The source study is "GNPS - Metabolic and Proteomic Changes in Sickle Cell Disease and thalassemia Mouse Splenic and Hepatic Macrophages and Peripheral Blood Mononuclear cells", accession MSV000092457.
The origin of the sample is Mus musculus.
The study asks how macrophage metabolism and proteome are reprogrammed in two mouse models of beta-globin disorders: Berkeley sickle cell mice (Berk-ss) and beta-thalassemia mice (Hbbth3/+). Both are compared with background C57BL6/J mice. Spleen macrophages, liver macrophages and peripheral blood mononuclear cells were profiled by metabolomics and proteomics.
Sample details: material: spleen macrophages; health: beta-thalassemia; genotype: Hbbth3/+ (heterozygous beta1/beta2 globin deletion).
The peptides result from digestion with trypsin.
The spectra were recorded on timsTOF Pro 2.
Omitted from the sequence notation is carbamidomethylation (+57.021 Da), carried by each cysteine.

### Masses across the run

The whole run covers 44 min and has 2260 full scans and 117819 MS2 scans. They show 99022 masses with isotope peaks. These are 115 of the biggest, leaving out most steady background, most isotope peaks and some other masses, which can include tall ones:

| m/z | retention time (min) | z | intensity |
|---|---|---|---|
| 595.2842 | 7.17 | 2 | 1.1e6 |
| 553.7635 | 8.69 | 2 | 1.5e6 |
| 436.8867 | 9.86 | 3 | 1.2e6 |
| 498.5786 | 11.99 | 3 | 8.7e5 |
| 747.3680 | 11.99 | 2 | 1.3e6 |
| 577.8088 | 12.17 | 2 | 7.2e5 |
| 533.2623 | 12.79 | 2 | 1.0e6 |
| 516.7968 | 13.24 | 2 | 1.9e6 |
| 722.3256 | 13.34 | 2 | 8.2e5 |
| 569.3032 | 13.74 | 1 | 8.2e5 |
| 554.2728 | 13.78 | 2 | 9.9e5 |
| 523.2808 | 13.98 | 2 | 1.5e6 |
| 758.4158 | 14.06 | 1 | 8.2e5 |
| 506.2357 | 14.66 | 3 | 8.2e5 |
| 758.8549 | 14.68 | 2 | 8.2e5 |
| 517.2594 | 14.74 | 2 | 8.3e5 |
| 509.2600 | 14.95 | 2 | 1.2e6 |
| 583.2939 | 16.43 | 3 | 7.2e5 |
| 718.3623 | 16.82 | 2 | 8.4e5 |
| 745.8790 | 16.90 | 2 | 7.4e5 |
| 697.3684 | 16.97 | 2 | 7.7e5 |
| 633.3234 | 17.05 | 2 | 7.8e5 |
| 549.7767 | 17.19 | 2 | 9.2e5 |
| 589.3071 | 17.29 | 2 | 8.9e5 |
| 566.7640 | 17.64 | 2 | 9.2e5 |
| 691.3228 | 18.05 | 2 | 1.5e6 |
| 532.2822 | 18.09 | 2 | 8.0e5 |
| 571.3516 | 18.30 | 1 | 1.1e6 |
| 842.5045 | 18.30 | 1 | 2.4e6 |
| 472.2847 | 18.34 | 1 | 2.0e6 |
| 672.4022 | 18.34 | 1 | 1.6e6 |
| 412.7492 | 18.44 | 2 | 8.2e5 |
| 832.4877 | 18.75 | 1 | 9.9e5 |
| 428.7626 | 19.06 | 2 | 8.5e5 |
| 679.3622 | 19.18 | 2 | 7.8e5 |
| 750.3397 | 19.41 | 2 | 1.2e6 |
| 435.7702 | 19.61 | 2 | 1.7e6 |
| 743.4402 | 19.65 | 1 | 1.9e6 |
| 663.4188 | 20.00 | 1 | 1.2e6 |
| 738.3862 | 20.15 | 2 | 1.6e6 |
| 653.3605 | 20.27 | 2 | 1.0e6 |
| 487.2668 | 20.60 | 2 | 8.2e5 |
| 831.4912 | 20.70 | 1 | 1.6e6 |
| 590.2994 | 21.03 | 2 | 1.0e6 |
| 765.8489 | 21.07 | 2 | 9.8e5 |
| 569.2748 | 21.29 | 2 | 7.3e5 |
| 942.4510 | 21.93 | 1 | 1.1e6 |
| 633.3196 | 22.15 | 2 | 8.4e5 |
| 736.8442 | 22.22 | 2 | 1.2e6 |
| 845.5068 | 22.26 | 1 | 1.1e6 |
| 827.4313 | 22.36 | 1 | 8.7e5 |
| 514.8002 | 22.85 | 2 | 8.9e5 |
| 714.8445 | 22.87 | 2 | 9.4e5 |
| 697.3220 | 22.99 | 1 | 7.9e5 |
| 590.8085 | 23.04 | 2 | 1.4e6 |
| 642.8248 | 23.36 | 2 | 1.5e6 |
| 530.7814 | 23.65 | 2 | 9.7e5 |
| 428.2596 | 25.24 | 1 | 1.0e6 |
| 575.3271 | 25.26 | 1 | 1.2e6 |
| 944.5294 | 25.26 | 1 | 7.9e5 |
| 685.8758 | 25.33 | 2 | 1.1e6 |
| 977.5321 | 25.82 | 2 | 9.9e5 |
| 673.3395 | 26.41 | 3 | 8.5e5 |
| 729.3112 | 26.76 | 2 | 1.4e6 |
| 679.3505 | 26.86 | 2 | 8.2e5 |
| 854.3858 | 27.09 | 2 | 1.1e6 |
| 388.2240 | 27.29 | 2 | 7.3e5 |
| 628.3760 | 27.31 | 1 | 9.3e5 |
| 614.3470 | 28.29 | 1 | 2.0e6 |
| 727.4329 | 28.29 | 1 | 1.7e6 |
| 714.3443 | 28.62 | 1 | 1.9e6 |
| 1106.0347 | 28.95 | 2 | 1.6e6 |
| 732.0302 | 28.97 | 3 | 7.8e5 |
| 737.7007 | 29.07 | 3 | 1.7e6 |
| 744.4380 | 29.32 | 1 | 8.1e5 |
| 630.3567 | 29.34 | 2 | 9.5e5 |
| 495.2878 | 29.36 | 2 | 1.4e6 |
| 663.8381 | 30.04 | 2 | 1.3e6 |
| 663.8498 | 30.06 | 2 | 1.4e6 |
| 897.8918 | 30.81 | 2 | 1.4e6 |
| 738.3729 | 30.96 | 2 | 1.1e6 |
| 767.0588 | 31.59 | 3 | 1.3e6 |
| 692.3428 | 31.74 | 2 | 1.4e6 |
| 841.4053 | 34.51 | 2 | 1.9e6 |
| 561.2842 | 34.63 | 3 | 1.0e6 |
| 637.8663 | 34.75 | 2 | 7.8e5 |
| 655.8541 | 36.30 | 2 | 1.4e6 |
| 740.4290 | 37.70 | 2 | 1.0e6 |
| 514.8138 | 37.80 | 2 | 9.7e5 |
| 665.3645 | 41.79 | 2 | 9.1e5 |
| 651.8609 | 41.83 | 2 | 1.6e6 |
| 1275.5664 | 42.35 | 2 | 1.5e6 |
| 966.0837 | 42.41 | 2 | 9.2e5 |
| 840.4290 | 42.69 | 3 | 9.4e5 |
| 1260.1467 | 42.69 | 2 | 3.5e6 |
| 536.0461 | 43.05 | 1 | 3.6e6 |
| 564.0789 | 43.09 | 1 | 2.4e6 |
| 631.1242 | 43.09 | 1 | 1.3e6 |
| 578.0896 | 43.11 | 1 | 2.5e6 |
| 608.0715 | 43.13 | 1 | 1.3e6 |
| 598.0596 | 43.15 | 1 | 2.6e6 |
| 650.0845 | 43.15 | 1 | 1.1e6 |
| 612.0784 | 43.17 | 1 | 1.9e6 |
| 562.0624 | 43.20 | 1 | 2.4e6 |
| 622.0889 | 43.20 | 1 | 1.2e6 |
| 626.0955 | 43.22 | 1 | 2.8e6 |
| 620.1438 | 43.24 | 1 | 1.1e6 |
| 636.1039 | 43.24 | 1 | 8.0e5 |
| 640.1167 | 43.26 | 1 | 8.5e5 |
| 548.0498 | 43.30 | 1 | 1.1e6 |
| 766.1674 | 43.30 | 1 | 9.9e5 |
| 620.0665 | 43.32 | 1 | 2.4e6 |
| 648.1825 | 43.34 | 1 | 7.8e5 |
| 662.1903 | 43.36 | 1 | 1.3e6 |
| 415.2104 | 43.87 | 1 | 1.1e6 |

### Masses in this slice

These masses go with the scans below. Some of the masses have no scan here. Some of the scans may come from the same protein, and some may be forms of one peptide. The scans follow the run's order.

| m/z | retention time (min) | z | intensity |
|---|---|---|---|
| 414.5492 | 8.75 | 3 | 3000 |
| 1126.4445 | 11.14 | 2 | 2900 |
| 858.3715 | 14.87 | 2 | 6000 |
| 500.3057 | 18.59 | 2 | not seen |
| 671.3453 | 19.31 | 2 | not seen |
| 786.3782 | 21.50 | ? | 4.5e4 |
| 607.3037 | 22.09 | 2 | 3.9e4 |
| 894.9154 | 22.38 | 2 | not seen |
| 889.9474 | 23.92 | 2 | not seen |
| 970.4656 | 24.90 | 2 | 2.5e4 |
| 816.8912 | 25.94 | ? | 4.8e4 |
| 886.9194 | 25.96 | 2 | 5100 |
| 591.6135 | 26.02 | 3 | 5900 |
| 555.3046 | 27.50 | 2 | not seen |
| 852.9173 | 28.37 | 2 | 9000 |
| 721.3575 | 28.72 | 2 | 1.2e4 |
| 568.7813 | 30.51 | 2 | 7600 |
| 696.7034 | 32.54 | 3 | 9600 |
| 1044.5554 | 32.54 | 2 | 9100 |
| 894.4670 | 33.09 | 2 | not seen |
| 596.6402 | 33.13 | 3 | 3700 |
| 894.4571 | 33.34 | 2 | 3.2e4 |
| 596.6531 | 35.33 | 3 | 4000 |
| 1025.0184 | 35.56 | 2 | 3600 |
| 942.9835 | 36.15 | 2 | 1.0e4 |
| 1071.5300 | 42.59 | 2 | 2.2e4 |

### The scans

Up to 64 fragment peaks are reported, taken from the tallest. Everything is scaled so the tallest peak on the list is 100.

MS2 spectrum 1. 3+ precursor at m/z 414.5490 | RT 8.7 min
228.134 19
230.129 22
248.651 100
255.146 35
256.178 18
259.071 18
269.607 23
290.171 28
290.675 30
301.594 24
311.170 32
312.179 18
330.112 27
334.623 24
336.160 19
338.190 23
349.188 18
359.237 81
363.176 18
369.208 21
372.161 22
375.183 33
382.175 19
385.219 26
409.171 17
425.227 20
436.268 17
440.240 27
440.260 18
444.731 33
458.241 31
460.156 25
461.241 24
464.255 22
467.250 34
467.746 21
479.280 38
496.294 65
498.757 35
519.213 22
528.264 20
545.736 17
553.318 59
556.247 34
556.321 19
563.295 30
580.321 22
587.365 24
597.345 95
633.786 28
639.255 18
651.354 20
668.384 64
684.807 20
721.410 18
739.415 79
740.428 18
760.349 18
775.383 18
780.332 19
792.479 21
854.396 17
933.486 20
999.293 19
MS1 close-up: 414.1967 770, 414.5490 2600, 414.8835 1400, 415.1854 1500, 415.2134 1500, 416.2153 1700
Ranking:
* QVQM(ox)AATHIAR	99%
Source protein: Transcription initiation factor IIB (Gtf2b, P62915)
Explained peaks: b2 228.134; y4(2+) 248.651; y5-18(2+) 290.171; y3 359.237; y4-17 479.280; y4 496.294; b9(2+) 498.757; b5-18 556.247; y5-17 580.321; y5 597.345; y6-17 651.354; y6 668.384; y7-18 721.410; y7 739.415

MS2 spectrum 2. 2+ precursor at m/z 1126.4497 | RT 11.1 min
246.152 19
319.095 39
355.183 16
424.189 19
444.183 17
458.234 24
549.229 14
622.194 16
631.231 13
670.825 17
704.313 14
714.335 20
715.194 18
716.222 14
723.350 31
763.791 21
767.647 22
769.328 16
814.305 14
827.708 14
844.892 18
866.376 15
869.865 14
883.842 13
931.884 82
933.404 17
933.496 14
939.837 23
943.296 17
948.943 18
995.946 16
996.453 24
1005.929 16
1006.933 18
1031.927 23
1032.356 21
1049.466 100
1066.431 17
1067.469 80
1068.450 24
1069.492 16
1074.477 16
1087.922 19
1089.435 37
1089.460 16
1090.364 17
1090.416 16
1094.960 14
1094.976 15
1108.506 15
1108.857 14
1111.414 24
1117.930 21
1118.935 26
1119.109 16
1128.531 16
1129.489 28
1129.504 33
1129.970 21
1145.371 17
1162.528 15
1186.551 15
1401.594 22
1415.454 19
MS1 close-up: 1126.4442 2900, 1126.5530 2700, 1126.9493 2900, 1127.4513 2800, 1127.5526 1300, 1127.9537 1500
Ranking:
* (ac)-M(ox)EAPGSGGGDGGGDPGGDGAHPDAR	90%
Source protein: Phosphatidylinositol 3,4,5-trisphosphate-dependent Rac exchanger 1 protein (Prex1, Q69ZK0)
Explained peaks: y2 246.152; b2 319.095; y4 458.234; b6 631.231; y7 723.350; y22(2+) 931.884; y24(2+) 1031.927; y11 1049.466; prec-17(2+) 1117.930

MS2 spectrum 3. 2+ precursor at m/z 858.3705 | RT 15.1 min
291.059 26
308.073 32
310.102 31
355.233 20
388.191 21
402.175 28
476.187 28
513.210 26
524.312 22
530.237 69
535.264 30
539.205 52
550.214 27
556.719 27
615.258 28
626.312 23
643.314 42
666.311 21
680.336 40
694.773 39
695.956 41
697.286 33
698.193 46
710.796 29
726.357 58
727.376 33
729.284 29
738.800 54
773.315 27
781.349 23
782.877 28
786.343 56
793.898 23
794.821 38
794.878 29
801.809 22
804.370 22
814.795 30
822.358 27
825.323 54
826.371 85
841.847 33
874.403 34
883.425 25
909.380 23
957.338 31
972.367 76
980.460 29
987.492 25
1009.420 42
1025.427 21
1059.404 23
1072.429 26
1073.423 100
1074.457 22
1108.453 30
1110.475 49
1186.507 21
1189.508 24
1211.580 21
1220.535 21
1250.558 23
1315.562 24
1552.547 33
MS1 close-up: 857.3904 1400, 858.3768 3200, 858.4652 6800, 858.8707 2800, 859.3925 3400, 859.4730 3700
Ranking:
* LGACQITM(ox)CGTGM(ox)QR	99%
Source protein: Phosphatidylinositol 3,4,5-trisphosphate-dependent Rac exchanger 1 protein (Prex1, Q69ZK0)
Explained peaks: b4 402.175; b5-17 513.210; b5 530.237; b6 643.314; b7-18 726.357; y12-17(2+) 729.284; y13(2+) 773.315; y7 825.323; prec-64(2+) 826.371; y8 972.367; y9-64 1009.420; y9 1073.423; b10 1108.453; y10 1186.507; y11-64 1250.558

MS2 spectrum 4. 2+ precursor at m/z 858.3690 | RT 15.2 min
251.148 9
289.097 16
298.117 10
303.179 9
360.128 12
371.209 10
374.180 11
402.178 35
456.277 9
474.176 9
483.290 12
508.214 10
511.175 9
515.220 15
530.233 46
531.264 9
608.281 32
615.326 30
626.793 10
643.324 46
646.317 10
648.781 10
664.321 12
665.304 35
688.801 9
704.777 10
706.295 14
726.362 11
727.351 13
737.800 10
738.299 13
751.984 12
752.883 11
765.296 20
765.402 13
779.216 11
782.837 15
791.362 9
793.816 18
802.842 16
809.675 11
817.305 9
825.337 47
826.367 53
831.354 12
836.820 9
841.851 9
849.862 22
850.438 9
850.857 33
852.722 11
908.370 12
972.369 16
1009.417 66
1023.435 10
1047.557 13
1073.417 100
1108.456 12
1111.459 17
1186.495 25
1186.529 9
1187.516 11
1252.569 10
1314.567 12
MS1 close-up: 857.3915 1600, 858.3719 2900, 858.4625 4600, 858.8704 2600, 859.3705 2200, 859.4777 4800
The same precursor as scan 3 and at about the same time. Shared peaks include that scan's b4, b5, b6, b10, y7, y8, y9 and y10.
Ranking:
* LGACQITM(ox)CGTGM(ox)QR	99%
Source protein: Phosphatidylinositol 3,4,5-trisphosphate-dependent Rac exchanger 1 protein (Prex1, Q69ZK0)
Explained peaks: internal CQ 289.097; y2 303.179; b4 402.178; b5 530.233; y5 608.281; a6 615.326; b6 643.324; y11-18(2+) 648.781; y6 665.304; b7-18 726.362; b7-17 727.351; y12(2+) 737.800; y12(2+) M+1 738.299; y7 825.337; prec-64(2+) 826.367; prec-17(2+) 849.862; y8-64 908.370; y8 972.369; y9-64 1009.417; y9 1073.417; b10 1108.456; y10 1186.495; y11 1314.567

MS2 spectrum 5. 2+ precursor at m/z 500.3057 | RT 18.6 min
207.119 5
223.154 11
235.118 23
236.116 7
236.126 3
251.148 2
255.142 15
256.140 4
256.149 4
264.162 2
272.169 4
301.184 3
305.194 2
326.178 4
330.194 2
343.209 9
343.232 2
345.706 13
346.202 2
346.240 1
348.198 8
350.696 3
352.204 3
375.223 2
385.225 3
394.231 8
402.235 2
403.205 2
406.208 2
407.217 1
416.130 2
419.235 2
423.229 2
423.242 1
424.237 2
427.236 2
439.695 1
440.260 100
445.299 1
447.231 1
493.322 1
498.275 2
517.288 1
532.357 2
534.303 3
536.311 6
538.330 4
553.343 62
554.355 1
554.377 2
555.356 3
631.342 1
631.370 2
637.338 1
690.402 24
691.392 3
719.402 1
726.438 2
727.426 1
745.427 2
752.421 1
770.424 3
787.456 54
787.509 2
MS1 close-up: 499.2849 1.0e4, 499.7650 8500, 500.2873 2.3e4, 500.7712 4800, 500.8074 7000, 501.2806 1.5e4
Ranking:
* VIPHLPAPR	99%
Source protein: Neutrophil cytosol factor 1 (Ncf1, Q09014)
Explained peaks: internal HL-28 223.154; internal PH 235.118; internal HL 251.148; y2-17 255.142; y2 272.169; y3-17 326.178; y3 343.209; y6(2+) 345.706; y7(2+) 394.231; internal HLPA 419.235; y4-17 423.229; y4 440.260; y5-17 536.311; y5 553.343; y6 690.402; y7-17 770.424; y7 787.456

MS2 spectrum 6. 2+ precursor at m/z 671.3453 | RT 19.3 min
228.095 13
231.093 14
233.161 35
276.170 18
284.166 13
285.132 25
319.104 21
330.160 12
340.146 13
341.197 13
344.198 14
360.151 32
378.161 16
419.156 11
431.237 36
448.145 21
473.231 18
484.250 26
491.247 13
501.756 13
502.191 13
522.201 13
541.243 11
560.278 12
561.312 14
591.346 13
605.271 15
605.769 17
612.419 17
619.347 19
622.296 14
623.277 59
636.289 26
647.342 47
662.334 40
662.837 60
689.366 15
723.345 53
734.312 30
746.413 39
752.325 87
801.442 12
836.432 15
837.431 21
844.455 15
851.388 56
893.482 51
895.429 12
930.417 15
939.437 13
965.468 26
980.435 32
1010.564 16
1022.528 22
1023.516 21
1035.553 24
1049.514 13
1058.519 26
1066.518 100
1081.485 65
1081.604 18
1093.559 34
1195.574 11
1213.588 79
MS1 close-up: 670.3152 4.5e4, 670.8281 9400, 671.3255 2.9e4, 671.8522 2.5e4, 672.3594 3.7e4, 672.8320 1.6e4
Ranking:
* KFTEIYEFHK	99%
Source protein: Neutrophil cytosol factor 1 (Ncf1, Q09014)
Explained peaks: b2 276.170; y2 284.166; y3 431.237; internal FTEI 491.247; y4 560.278; a5 591.346; b5 619.347; prec-18(2+) 662.334; prec-17(2+) 662.837; y5 723.345; y6 836.432; y7 965.468; b8 1058.519; y8 1066.518; b9 1195.574; y9 1213.588
Likely also present: SCAEFVSGSQLR [z=2] - b3 319.104; y6 647.342; y7 746.413; y8 893.482; y9 1022.528; y10 1093.559

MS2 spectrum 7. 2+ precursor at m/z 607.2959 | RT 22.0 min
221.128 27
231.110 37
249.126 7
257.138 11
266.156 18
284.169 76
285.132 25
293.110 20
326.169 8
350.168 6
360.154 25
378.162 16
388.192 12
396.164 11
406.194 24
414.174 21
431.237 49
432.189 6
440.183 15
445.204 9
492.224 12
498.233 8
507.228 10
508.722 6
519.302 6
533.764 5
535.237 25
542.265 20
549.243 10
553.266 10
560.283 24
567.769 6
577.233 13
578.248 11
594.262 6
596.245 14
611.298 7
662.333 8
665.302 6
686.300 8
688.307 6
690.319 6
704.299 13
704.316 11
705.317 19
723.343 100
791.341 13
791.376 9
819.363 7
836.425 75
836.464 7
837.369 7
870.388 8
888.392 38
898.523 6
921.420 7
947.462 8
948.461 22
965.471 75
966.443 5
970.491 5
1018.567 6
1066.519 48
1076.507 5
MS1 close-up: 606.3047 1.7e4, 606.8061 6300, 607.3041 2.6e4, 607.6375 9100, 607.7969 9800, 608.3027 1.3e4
Compared with scan 6, this peptide measures about 128.10 Da lighter. The peaks in common include that scan's y2, y3, y4, y5, y6, y7 and y8.
Ranking:
* FTEIYEFHK	99%
Source protein: Neutrophil cytosol factor 1 (Ncf1, Q09014)
Explained peaks: a2 221.128; b2-18 231.110; b2 249.126; internal FH-28 257.138; y2 284.169; internal FH 285.132; internal YE 293.110; a3 350.168; b3-18 360.154; b3 378.162; internal EFH-18 396.164; internal EIY 406.194; internal EFH 414.174; y3 431.237; internal YEF 440.183; y8(2+) 533.764; internal EIYE 535.237; y4-18 542.265; internal IYEF 553.266; y4 560.283; y5 723.343; y6 836.425; y7-18 947.462; y7-17 948.461; y7 965.471; y8 1066.519

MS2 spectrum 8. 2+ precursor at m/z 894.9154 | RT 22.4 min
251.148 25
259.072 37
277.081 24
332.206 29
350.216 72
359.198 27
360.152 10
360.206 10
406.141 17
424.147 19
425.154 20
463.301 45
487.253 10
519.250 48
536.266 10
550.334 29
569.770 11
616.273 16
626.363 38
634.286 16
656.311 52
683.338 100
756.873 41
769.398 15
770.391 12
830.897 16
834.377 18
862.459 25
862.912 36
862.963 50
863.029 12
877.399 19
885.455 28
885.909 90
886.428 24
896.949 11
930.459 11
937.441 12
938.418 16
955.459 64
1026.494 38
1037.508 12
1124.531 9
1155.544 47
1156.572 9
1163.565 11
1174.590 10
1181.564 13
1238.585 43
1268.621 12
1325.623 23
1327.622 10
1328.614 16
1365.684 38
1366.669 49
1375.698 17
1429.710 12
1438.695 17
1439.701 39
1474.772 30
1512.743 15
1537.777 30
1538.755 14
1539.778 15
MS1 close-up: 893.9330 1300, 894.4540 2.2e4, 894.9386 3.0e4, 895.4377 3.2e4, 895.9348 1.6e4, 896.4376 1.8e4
Ranking:
* EM(ox)FPIEAGEIHTENR	99%
Source protein: Neutrophil cytosol factor 1 (Ncf1, Q09014)
Explained peaks: b2-18 259.072; b2 277.081; b3-64 360.152; b3-18 406.141; b3 424.147; internal FPIE 487.253; y4 519.250; y10-17(2+) 569.770; b5-18 616.273; b5 634.286; y5 656.311; y12(2+) 683.338; y13(2+) 756.873; y6 769.398; b7 834.377; prec-64(2+) 862.912; prec-18(2+) 885.909; y8-18 937.441; y8-17 938.418; y8 955.459; y9 1026.494; y10 1155.544; y11 1268.621; y12 1365.684; y13 1512.743
Likely also present: HIVLSGGSTM(ox)YPGLPSR [z=2] - b2 251.148; b3 350.216; b4 463.301; b5 550.334; y6 626.363; y9 1037.508; y11 1181.564; y12 1238.585; y13 1325.623; b14 1429.710; y14 1438.695

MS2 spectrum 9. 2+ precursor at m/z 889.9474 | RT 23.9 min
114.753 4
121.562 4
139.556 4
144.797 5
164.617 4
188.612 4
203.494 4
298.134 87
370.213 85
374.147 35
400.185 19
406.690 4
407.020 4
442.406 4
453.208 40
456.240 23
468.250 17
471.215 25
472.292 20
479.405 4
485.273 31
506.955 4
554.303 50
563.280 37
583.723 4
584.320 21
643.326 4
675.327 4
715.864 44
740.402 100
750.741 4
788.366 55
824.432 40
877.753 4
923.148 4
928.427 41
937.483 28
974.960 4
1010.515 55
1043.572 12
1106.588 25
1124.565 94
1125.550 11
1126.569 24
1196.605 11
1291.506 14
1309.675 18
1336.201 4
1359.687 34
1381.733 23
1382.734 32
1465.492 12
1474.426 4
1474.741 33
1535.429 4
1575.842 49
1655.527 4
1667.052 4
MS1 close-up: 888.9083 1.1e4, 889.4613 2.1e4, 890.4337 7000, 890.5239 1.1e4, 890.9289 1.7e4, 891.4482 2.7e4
Ranking:
* GDQVALANWQSHPSLR	90%
Source protein: Translation initiation factor eIF2B subunit delta (Eif2b4, Q61749)
Explained peaks: b4 400.185; b5-18 453.208; b5 471.215; y4 472.292; y7 824.432; y8 1010.515; y9 1124.565

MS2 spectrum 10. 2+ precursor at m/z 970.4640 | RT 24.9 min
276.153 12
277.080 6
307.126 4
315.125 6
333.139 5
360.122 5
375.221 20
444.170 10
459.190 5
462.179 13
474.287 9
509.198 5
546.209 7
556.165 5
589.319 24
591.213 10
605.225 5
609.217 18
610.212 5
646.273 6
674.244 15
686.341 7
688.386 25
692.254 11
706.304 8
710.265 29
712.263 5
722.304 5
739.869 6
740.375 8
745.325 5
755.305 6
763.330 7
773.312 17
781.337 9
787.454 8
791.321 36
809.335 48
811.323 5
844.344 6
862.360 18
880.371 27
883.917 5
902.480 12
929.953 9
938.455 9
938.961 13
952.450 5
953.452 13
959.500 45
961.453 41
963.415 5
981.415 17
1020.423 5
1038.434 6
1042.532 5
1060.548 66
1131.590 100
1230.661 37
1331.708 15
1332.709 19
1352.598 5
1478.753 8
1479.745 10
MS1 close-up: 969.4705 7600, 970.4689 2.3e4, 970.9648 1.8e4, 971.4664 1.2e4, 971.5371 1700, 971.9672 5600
Ranking:
* SSGTEM(ox)TVATGDVVDVVEK	99%
Source protein: Neutrophil cytosol factor 1 (Ncf1, Q09014)
Explained peaks: y2 276.153; b4-18 315.125; b4 333.139; y3 375.221; b5-18 444.170; b5 462.179; y4 474.287; y5 589.319; b6-18 591.213; b6 609.217; y6 688.386; b7-18 692.254; b7 710.265; y14(2+) 739.869; y14(2+) M+1 740.375; a8 781.337; y7 787.454; b8-18 791.321; b8 809.335; b9-18 862.360; b9 880.371; y8 902.480; prec-64(2+) 938.455; prec-64(2+) M+1 938.961; y9 959.500; prec-18(2+) 961.453; b10-18 963.415; b10 981.415; b11-18 1020.423; b11 1038.434; y10-18 1042.532; y10 1060.548; y11 1131.590; y12 1230.661; y13 1331.708; y13 M+1 1332.709; y14 1478.753; y14 M+1 1479.745

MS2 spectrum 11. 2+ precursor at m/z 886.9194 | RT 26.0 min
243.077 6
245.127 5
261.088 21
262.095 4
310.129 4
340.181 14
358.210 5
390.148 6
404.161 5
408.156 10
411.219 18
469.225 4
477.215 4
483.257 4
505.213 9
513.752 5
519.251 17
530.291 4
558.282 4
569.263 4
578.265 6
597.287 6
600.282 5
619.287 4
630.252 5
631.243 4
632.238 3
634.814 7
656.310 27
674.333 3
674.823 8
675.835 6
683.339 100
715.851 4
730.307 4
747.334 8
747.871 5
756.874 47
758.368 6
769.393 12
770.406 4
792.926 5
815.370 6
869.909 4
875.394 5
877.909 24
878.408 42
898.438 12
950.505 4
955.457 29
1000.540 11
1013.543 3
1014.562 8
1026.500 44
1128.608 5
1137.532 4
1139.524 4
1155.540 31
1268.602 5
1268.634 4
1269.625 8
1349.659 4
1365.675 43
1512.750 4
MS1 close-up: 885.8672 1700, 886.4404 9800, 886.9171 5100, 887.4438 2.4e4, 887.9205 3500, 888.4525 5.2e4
Compared with scan 8, the neutral mass is about 15.99 Da lighter. Recurring here: scan 8's y8, y9, y10, y11, y12, y12(2+), y13 and y13(2+). Moved by the same mass: scan 8's b2 to 261.088, b3 to 408.156.
Ranking:
* EMFPIEAGEIHTENR	99%
Source protein: Neutrophil cytosol factor 1 (Ncf1, Q09014)
Explained peaks: b2-18 243.077; internal FP 245.127; b2 261.088; internal FPI 358.210; b3-18 390.148; b3 408.156; y8-18(2+) 469.225; a4 477.215; b4 505.213; y9(2+) 513.752; y4 519.251; y10-18(2+) 569.263; y10(2+) 578.265; internal PIEAGE 597.287; b5-18 600.282; y11(2+) 634.814; y5 656.310; y12-18(2+) 674.333; y12-17(2+) 674.823; y12(2+) 683.339; b6 747.334; y13-18(2+) 747.871; y13(2+) 756.874; y6 769.393; b8 875.394; prec-18(2+) 877.909; prec-17(2+) 878.408; y7 898.438; y8 955.457; y9 1026.500; y10-18 1137.532; y10 1155.540; y11 1268.634; y12 1365.675; y13 1512.750

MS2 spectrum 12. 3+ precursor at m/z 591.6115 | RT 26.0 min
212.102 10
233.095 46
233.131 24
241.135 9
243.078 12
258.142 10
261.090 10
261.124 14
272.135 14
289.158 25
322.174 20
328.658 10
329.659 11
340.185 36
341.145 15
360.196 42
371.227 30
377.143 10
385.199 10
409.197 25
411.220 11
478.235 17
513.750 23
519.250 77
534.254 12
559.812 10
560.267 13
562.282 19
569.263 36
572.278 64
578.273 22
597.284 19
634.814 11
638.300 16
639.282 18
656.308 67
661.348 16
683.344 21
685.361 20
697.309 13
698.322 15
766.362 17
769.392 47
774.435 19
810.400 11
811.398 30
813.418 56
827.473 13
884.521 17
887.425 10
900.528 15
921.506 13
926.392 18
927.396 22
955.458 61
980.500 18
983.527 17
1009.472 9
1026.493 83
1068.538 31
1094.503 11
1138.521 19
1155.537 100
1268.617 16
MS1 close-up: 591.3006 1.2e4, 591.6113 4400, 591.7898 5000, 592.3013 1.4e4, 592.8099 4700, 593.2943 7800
Same neutral mass as scan 11, at another charge and at about the same time. Shared peaks include scan 11's y8, y9, y9(2+), y10, y10(2+), y11, y11(2+) and y12(2+).
Ranking:
* EMFPIEAGEIHTENR	99%
Source protein: Neutrophil cytosol factor 1 (Ncf1, Q09014)
Explained peaks: a2 233.095; b2-18 243.078; b2 261.090; y2-17 272.135; y2 289.158; internal PIE-18 322.174; y5(2+) 328.658; internal PIE 340.185; y6(2+) 385.199; internal PIEA 411.220; y8(2+) 478.235; y9(2+) 513.750; y4 519.250; y10-18(2+) 569.263; y10(2+) 578.273; internal PIEAGE 597.284; y11(2+) 634.814; y5-18 638.300; y5-17 639.282; y5 656.308; y12(2+) 683.344; y6 769.392; y8 955.458; y9-17 1009.472; y9 1026.493; y10-17 1138.521; y10 1155.537; y11 1268.617

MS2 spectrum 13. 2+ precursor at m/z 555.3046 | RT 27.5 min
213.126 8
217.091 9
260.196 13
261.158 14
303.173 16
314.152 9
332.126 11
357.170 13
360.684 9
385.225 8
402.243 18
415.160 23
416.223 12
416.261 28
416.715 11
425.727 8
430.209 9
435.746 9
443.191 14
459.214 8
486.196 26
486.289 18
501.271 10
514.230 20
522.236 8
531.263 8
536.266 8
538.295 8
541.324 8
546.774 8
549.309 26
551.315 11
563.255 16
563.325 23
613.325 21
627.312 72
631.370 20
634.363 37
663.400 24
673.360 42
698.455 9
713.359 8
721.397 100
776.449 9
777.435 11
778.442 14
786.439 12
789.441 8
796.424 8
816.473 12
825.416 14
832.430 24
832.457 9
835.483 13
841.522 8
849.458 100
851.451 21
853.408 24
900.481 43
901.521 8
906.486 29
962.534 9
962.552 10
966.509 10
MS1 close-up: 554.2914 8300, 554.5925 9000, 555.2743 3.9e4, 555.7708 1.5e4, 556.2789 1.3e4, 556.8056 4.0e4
Ranking:
* FLQSAFLQR	99%
Source protein: Phosphatidylinositol 3,4,5-trisphosphate-dependent Rac exchanger 1 protein (Prex1, Q69ZK0)
Explained peaks: b2 261.158; y2 303.173; y7-18(2+) 416.223; y3 416.261; y7-17(2+) 416.715; b4-17 459.214; y4 563.325; y5 634.363; y6 721.397; b7-18 789.441; y7-17 832.430; y7 849.458; y8 962.534

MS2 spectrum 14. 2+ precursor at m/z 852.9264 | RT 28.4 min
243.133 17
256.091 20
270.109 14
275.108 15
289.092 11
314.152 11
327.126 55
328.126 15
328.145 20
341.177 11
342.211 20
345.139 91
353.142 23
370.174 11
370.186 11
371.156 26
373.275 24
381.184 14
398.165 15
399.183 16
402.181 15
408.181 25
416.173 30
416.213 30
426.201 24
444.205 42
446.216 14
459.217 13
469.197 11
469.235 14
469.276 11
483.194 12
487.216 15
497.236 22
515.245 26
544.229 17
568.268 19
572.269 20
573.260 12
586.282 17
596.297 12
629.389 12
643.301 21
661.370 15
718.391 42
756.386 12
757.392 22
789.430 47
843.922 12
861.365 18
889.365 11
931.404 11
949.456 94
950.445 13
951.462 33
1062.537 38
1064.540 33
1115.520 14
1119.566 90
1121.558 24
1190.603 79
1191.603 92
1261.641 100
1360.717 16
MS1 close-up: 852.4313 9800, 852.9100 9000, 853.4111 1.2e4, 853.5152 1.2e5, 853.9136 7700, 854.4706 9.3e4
Ranking:
* GSEAVAAGLCAGQCILK	99%
Source protein: Phosphatidylinositol 3,4,5-trisphosphate-dependent Rac exchanger 1 protein (Prex1, Q69ZK0)
Explained peaks: b3-18 256.091; b4-18 327.126; b4 345.139; y3 373.275; internal QCI 402.181; a5 416.213; b5-18 426.201; b5 444.205; b6-18 497.236; b6 515.245; b7-18 568.268; b7 586.282; b8 643.301; y5 661.370; y6 718.391; b9 756.386; y7 789.430; prec-18(2+) 843.922; y8 949.456; y9 1062.537; y10 1119.566; y11 1190.603; y11 M+1 1191.603; y12 1261.641; y13 1360.717

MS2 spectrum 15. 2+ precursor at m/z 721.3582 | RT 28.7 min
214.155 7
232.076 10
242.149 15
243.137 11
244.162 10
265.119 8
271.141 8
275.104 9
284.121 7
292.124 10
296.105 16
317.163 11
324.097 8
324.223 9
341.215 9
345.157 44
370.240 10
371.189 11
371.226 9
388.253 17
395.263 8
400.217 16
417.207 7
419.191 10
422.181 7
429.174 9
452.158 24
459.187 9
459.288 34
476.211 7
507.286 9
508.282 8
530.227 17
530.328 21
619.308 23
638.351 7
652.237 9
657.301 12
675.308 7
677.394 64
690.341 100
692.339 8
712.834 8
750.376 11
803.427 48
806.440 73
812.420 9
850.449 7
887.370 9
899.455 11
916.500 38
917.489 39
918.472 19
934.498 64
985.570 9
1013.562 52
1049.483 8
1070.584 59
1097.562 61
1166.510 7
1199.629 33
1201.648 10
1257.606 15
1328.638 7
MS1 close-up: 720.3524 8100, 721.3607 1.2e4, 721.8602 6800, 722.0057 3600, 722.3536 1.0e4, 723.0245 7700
Ranking:
* IACYQEFAAQLK	99%
Source protein: Phosphatidylinositol 3,4,5-trisphosphate-dependent Rac exchanger 1 protein (Prex1, Q69ZK0)
Explained peaks: internal QL-28 214.155; internal AC 232.076; internal QL 242.149; internal AAQ 271.141; a3 317.163; b3 345.157; y3-17 371.226; y3 388.253; internal EFAA 419.191; internal CYQ 452.158; y4 459.288; internal QEFA 476.211; y5 530.328; y6 677.394; prec-17(2+) 712.834; y7 806.440; y8-18 916.500; y8-17 917.489; y8 934.498; y9 1097.562; y10 1257.606; y11 1328.638

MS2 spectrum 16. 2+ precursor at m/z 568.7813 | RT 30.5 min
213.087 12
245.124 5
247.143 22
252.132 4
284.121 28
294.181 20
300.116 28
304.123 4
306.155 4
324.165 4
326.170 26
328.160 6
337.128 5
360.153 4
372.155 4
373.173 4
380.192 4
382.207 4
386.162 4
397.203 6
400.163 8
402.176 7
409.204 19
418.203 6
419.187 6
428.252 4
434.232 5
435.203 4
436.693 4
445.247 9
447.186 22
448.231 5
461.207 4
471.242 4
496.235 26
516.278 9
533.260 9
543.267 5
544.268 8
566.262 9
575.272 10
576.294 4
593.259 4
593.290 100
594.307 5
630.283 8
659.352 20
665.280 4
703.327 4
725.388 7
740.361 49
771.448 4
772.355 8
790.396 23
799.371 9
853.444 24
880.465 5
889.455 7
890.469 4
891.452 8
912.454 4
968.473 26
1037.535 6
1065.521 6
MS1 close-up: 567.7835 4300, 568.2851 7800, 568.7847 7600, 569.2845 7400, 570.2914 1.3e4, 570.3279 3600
Ranking:
* APDLFPSDFK	99%
Source protein: Transcription initiation factor IIB (Gtf2b, P62915)
Explained peaks: internal PD 213.087; internal FP 245.124; b3 284.121; y2 294.181; internal PSD 300.116; internal PDL 326.170; b4 397.203; y3 409.204; internal FPSD 447.186; y4 496.235; a5 516.278; y9(2+) 533.260; b5 544.268; y5-18 575.272; y5 593.290; y6 740.361; y7 853.444; y8 968.473; y9 1065.521

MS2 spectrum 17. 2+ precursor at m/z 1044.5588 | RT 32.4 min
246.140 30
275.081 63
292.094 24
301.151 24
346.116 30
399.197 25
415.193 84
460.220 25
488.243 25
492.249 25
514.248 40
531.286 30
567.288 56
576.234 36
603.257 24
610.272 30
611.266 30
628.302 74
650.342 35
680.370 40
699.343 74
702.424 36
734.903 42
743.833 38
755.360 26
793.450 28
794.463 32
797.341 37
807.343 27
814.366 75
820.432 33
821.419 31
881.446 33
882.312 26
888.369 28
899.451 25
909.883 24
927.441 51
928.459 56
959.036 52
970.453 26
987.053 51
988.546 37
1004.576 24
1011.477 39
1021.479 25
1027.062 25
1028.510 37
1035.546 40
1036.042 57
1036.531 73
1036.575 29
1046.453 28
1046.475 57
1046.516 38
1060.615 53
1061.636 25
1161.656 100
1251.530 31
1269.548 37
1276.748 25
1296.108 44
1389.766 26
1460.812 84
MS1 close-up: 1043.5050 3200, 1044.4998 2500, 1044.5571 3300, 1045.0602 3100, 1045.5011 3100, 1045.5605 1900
Ranking:
* DGKNNVADITGPIILQTYR	99%
Source protein: Neutrophil cytosol factor 1 (Ncf1, Q09014)
Explained peaks: b3 301.151; internal NNVA 399.197; b4 415.193; y4 567.288; b6 628.302; y5 680.370; b7 699.343; y6 793.450; b8-17 797.341; b8 814.366; a9 899.451; b9 927.441; y18(2+) 987.053; b10-17 1011.477; b10 1028.510; prec-18(2+) 1035.546; prec-17(2+) 1036.042; y9 1060.615; y10 1161.656; y12 1389.766; y13 1460.812

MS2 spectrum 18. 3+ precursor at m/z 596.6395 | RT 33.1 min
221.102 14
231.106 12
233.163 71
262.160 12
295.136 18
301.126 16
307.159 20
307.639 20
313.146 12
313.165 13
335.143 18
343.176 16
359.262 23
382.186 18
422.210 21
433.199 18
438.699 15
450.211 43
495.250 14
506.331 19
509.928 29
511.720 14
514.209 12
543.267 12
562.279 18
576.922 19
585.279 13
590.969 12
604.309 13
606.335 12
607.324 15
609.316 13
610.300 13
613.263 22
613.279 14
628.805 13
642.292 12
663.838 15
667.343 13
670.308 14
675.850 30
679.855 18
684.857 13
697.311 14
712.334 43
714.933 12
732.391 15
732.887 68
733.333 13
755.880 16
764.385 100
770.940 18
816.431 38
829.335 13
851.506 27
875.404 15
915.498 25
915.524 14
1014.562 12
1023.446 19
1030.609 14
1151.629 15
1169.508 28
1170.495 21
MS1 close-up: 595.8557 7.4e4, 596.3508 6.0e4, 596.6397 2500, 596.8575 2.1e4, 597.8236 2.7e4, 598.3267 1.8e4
Ranking:
* FIPSQHYVYM(ox)FLVK	90%
Source protein: Neutrophil cytosol factor 1 (Ncf1, Q09014)
Explained peaks: a2 233.163; y3 359.262; internal PSQH 450.211; y4 506.331; y12(3+) 509.928; prec-17(3+) 590.969; internal PSQHYV 712.334; y12(2+) 764.385; y6 816.431; y7-64 851.506; y7 915.498; y8-64 1014.562; y9-64 1151.629

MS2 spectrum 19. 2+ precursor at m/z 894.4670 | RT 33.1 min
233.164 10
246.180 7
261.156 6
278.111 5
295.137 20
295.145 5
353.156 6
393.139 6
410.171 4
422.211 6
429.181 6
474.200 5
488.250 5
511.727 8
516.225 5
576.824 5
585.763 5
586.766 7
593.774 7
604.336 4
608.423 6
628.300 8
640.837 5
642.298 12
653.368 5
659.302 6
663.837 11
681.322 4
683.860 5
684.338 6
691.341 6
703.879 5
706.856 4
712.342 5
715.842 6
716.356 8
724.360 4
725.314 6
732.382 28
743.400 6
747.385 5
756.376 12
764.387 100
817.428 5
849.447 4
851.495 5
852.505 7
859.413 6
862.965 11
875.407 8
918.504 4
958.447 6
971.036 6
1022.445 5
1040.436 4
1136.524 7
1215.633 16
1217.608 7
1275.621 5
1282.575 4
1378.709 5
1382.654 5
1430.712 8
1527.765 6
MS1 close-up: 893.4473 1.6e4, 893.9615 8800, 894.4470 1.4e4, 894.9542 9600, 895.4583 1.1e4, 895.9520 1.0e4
Ranking:
* FIPSQHYVYM(ox)FLVK	90%
Source protein: Neutrophil cytosol factor 1 (Ncf1, Q09014)
Explained peaks: a2 233.164; y2 246.180; b2 261.156; internal SQH 353.156; internal VYM(ox) 410.171; y5 653.368; y10-17(2+) 663.837; y11-18(2+) 706.856; internal PSQHYV 712.342; y12-64(2+) 732.382; y12(2+) 764.387; y9 1215.633; b10 1282.575; y11 1430.712; y12 1527.765

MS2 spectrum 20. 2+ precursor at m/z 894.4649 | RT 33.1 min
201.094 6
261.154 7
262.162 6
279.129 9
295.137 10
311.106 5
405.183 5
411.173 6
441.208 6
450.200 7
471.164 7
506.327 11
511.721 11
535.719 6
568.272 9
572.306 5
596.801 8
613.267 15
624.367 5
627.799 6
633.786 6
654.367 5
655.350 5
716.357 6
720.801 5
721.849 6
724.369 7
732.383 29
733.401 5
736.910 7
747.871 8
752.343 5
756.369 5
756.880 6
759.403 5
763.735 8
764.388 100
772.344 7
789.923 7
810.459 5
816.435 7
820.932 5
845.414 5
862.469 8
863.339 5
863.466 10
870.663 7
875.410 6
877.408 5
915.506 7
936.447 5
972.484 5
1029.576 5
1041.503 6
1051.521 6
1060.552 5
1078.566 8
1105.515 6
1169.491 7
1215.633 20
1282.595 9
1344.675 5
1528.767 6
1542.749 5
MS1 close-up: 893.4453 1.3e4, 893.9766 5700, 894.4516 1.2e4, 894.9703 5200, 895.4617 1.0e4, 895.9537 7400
The same precursor as scan 19 and at about the same time. Shared peaks include that scan's b10, y9 and y12(2+).
Ranking:
* FIPSQHYVYM(ox)FLVK	99%
Source protein: Neutrophil cytosol factor 1 (Ncf1, Q09014)
Explained peaks: y12(2+) 764.388; y6 816.435; y13(2+) 820.932; prec-64(2+) 862.469; y7 915.506; b8 972.484; y8 1078.566; y9 1215.633; b10 1282.595; b12 1542.749

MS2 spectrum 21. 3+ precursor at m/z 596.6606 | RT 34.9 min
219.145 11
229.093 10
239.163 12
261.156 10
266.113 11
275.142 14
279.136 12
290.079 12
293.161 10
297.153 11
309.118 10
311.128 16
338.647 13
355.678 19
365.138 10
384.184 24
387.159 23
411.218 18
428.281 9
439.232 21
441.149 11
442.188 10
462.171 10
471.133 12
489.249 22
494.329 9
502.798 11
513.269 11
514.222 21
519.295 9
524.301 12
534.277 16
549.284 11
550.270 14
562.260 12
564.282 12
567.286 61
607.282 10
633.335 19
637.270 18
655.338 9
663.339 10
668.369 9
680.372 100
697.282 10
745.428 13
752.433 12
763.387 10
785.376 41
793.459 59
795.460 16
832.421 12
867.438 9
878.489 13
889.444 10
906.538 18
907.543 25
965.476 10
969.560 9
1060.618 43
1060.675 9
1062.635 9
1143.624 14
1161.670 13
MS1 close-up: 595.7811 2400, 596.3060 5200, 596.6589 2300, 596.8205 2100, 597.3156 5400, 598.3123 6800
Relative to scan 17, the neutral mass is about 300.14 Da lighter. Shared peaks include scan 17's y4, y5, y6, y9 and y10. Shifted by that mass: that scan's b8 to 514.222 (b5 here).
Ranking:
* NNVADITGPIILQTYR	99%
Source protein: Neutrophil cytosol factor 1 (Ncf1, Q09014)
Explained peaks: b2 229.093; y4-18(2+) 275.142; y3 439.232; b5 514.222; y4-18 549.284; y4-17 550.270; y4 567.286; y5-17 663.339; y5 680.372; b8 785.376; y6 793.459; y7 906.538; y9 1060.618; y10 1161.670

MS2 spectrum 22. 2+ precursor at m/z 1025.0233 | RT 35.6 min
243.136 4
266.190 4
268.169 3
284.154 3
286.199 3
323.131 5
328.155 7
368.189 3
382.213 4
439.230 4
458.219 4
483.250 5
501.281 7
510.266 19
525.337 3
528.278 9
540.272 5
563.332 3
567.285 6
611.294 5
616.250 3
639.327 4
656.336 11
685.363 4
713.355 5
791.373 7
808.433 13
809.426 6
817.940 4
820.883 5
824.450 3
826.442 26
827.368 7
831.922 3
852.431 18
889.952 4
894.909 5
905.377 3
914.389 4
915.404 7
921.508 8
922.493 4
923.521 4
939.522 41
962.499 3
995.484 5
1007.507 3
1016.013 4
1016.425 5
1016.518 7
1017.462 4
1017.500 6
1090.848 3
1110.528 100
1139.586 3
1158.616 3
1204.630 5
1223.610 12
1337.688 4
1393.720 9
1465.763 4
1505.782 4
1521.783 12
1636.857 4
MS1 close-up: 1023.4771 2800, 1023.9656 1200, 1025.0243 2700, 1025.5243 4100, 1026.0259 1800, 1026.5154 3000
Ranking:
* AGAAGSLGAGLIPVSSELCYR	99%
Source protein: Phosphatidylinositol 3,4,5-trisphosphate-dependent Rac exchanger 1 protein (Prex1, Q69ZK0)
Explained peaks: internal EL 243.136; b5 328.155; b7-18 510.266; b7 528.278; b8-18 567.285; y4 611.294; b9 656.336; a10 685.363; b10 713.355; b11-18 808.433; y15-17(2+) 809.426; y15(2+) 817.940; b11 826.442; y6 827.368; y16-18(2+) 852.431; y17(2+) 889.952; y7 914.389; b12-18 921.508; b12 939.522; prec-18(2+) 1016.013; prec-17(2+) 1016.518; y9 1110.528; y10 1223.610; y12 1393.720; y14 1521.783

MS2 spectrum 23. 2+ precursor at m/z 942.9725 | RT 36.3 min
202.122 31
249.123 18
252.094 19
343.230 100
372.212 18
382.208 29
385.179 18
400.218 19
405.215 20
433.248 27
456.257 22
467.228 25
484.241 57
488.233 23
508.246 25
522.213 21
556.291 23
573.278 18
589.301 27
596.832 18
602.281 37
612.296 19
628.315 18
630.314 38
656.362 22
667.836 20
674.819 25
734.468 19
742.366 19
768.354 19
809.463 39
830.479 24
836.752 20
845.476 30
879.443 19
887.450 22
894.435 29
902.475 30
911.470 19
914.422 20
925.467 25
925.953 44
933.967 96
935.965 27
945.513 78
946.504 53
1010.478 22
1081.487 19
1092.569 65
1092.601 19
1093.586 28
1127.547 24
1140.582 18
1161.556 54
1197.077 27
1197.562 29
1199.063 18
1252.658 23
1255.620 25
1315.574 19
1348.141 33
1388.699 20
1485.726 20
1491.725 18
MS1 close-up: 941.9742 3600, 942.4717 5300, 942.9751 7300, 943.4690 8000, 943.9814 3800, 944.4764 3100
Ranking:
* QGTLTEYFN(deam)GLM(ox)GLPVK	75%
Source protein: Neutrophil cytosol factor 1 (Ncf1, Q09014), if the peptide is right
Explained peaks: y3 343.230; b4-18 382.208; b4 400.218; b5-17 484.241; b6-18 612.296; y11(2+) 628.315; b6 630.314; y8 830.479; prec-18(2+) 933.967; y9 945.513; y10 1092.569; y11 1255.620; y13 1485.726

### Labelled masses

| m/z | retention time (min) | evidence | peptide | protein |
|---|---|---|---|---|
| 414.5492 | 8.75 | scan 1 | QVQM(ox)AATHIAR | Gtf2b |
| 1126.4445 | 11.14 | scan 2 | (ac)-M(ox)EAPGSGGGDGGGDPGGDGAHPDAR | Prex1 |
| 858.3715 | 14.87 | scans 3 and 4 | LGACQITM(ox)CGTGM(ox)QR | Prex1 |
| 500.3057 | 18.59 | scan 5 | VIPHLPAPR | Ncf1 |
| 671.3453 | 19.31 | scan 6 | KFTEIYEFHK | Ncf1 |
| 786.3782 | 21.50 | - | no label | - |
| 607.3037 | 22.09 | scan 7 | FTEIYEFHK | Ncf1 |
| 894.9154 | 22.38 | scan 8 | EM(ox)FPIEAGEIHTENR | Ncf1 |
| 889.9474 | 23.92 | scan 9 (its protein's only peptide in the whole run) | GDQVALANWQSHPSLR | Eif2b4 (rests on one peptide) |
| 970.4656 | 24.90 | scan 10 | SSGTEM(ox)TVATGDVVDVVEK | Ncf1 |
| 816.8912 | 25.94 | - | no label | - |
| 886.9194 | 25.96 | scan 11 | EMFPIEAGEIHTENR | Ncf1 |
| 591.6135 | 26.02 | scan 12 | EMFPIEAGEIHTENR | Ncf1 |
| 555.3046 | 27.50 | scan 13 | FLQSAFLQR | Prex1 |
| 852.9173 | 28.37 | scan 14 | GSEAVAAGLCAGQCILK | Prex1 |
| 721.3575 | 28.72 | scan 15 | IACYQEFAAQLK | Prex1 |
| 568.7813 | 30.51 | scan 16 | APDLFPSDFK | Gtf2b |
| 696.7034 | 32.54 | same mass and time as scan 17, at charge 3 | DGKNNVADITGPIILQTYR | Ncf1 |
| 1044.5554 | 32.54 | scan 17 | DGKNNVADITGPIILQTYR | Ncf1 |
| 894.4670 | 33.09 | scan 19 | FIPSQHYVYM(ox)FLVK | Ncf1 |
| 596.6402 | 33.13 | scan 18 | FIPSQHYVYM(ox)FLVK | Ncf1 |
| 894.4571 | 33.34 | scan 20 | FIPSQHYVYM(ox)FLVK | Ncf1 |
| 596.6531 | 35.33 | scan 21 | NNVADITGPIILQTYR | Ncf1 |
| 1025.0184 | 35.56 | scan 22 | AGAAGSLGAGLIPVSSELCYR | Prex1 |
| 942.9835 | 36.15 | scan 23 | QGTLTEYFN(deam)GLM(ox)GLPVK (uncertain) | Ncf1, if the peptide is right |
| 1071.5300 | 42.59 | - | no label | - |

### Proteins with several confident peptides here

- Scans 1 and 16: 2 peptides of Transcription initiation factor IIB (Gtf2b, P62915). These scans cover residues 227-237 and 296-305 of its 316 residues.
- Scans 2, 3, 4, 13, 14, 15 and 22: 6 peptides of Phosphatidylinositol 3,4,5-trisphosphate-dependent Rac exchanger 1 protein (Prex1, Q69ZK0). These scans cover residues 1-25, 65-73, 732-748, 924-935 and 1545-1580 of its 1650 residues.
- Scans 5, 6, 7, 8, 10, 11, 12, 17, 18, 19, 20 and 21: 8 peptides of Neutrophil cytosol factor 1 (Ncf1, Q09014). These scans cover residues 18-31, 43-52, 56-79, 144-162 and 170-188 of its 390 residues. Scan 23 may belong here too.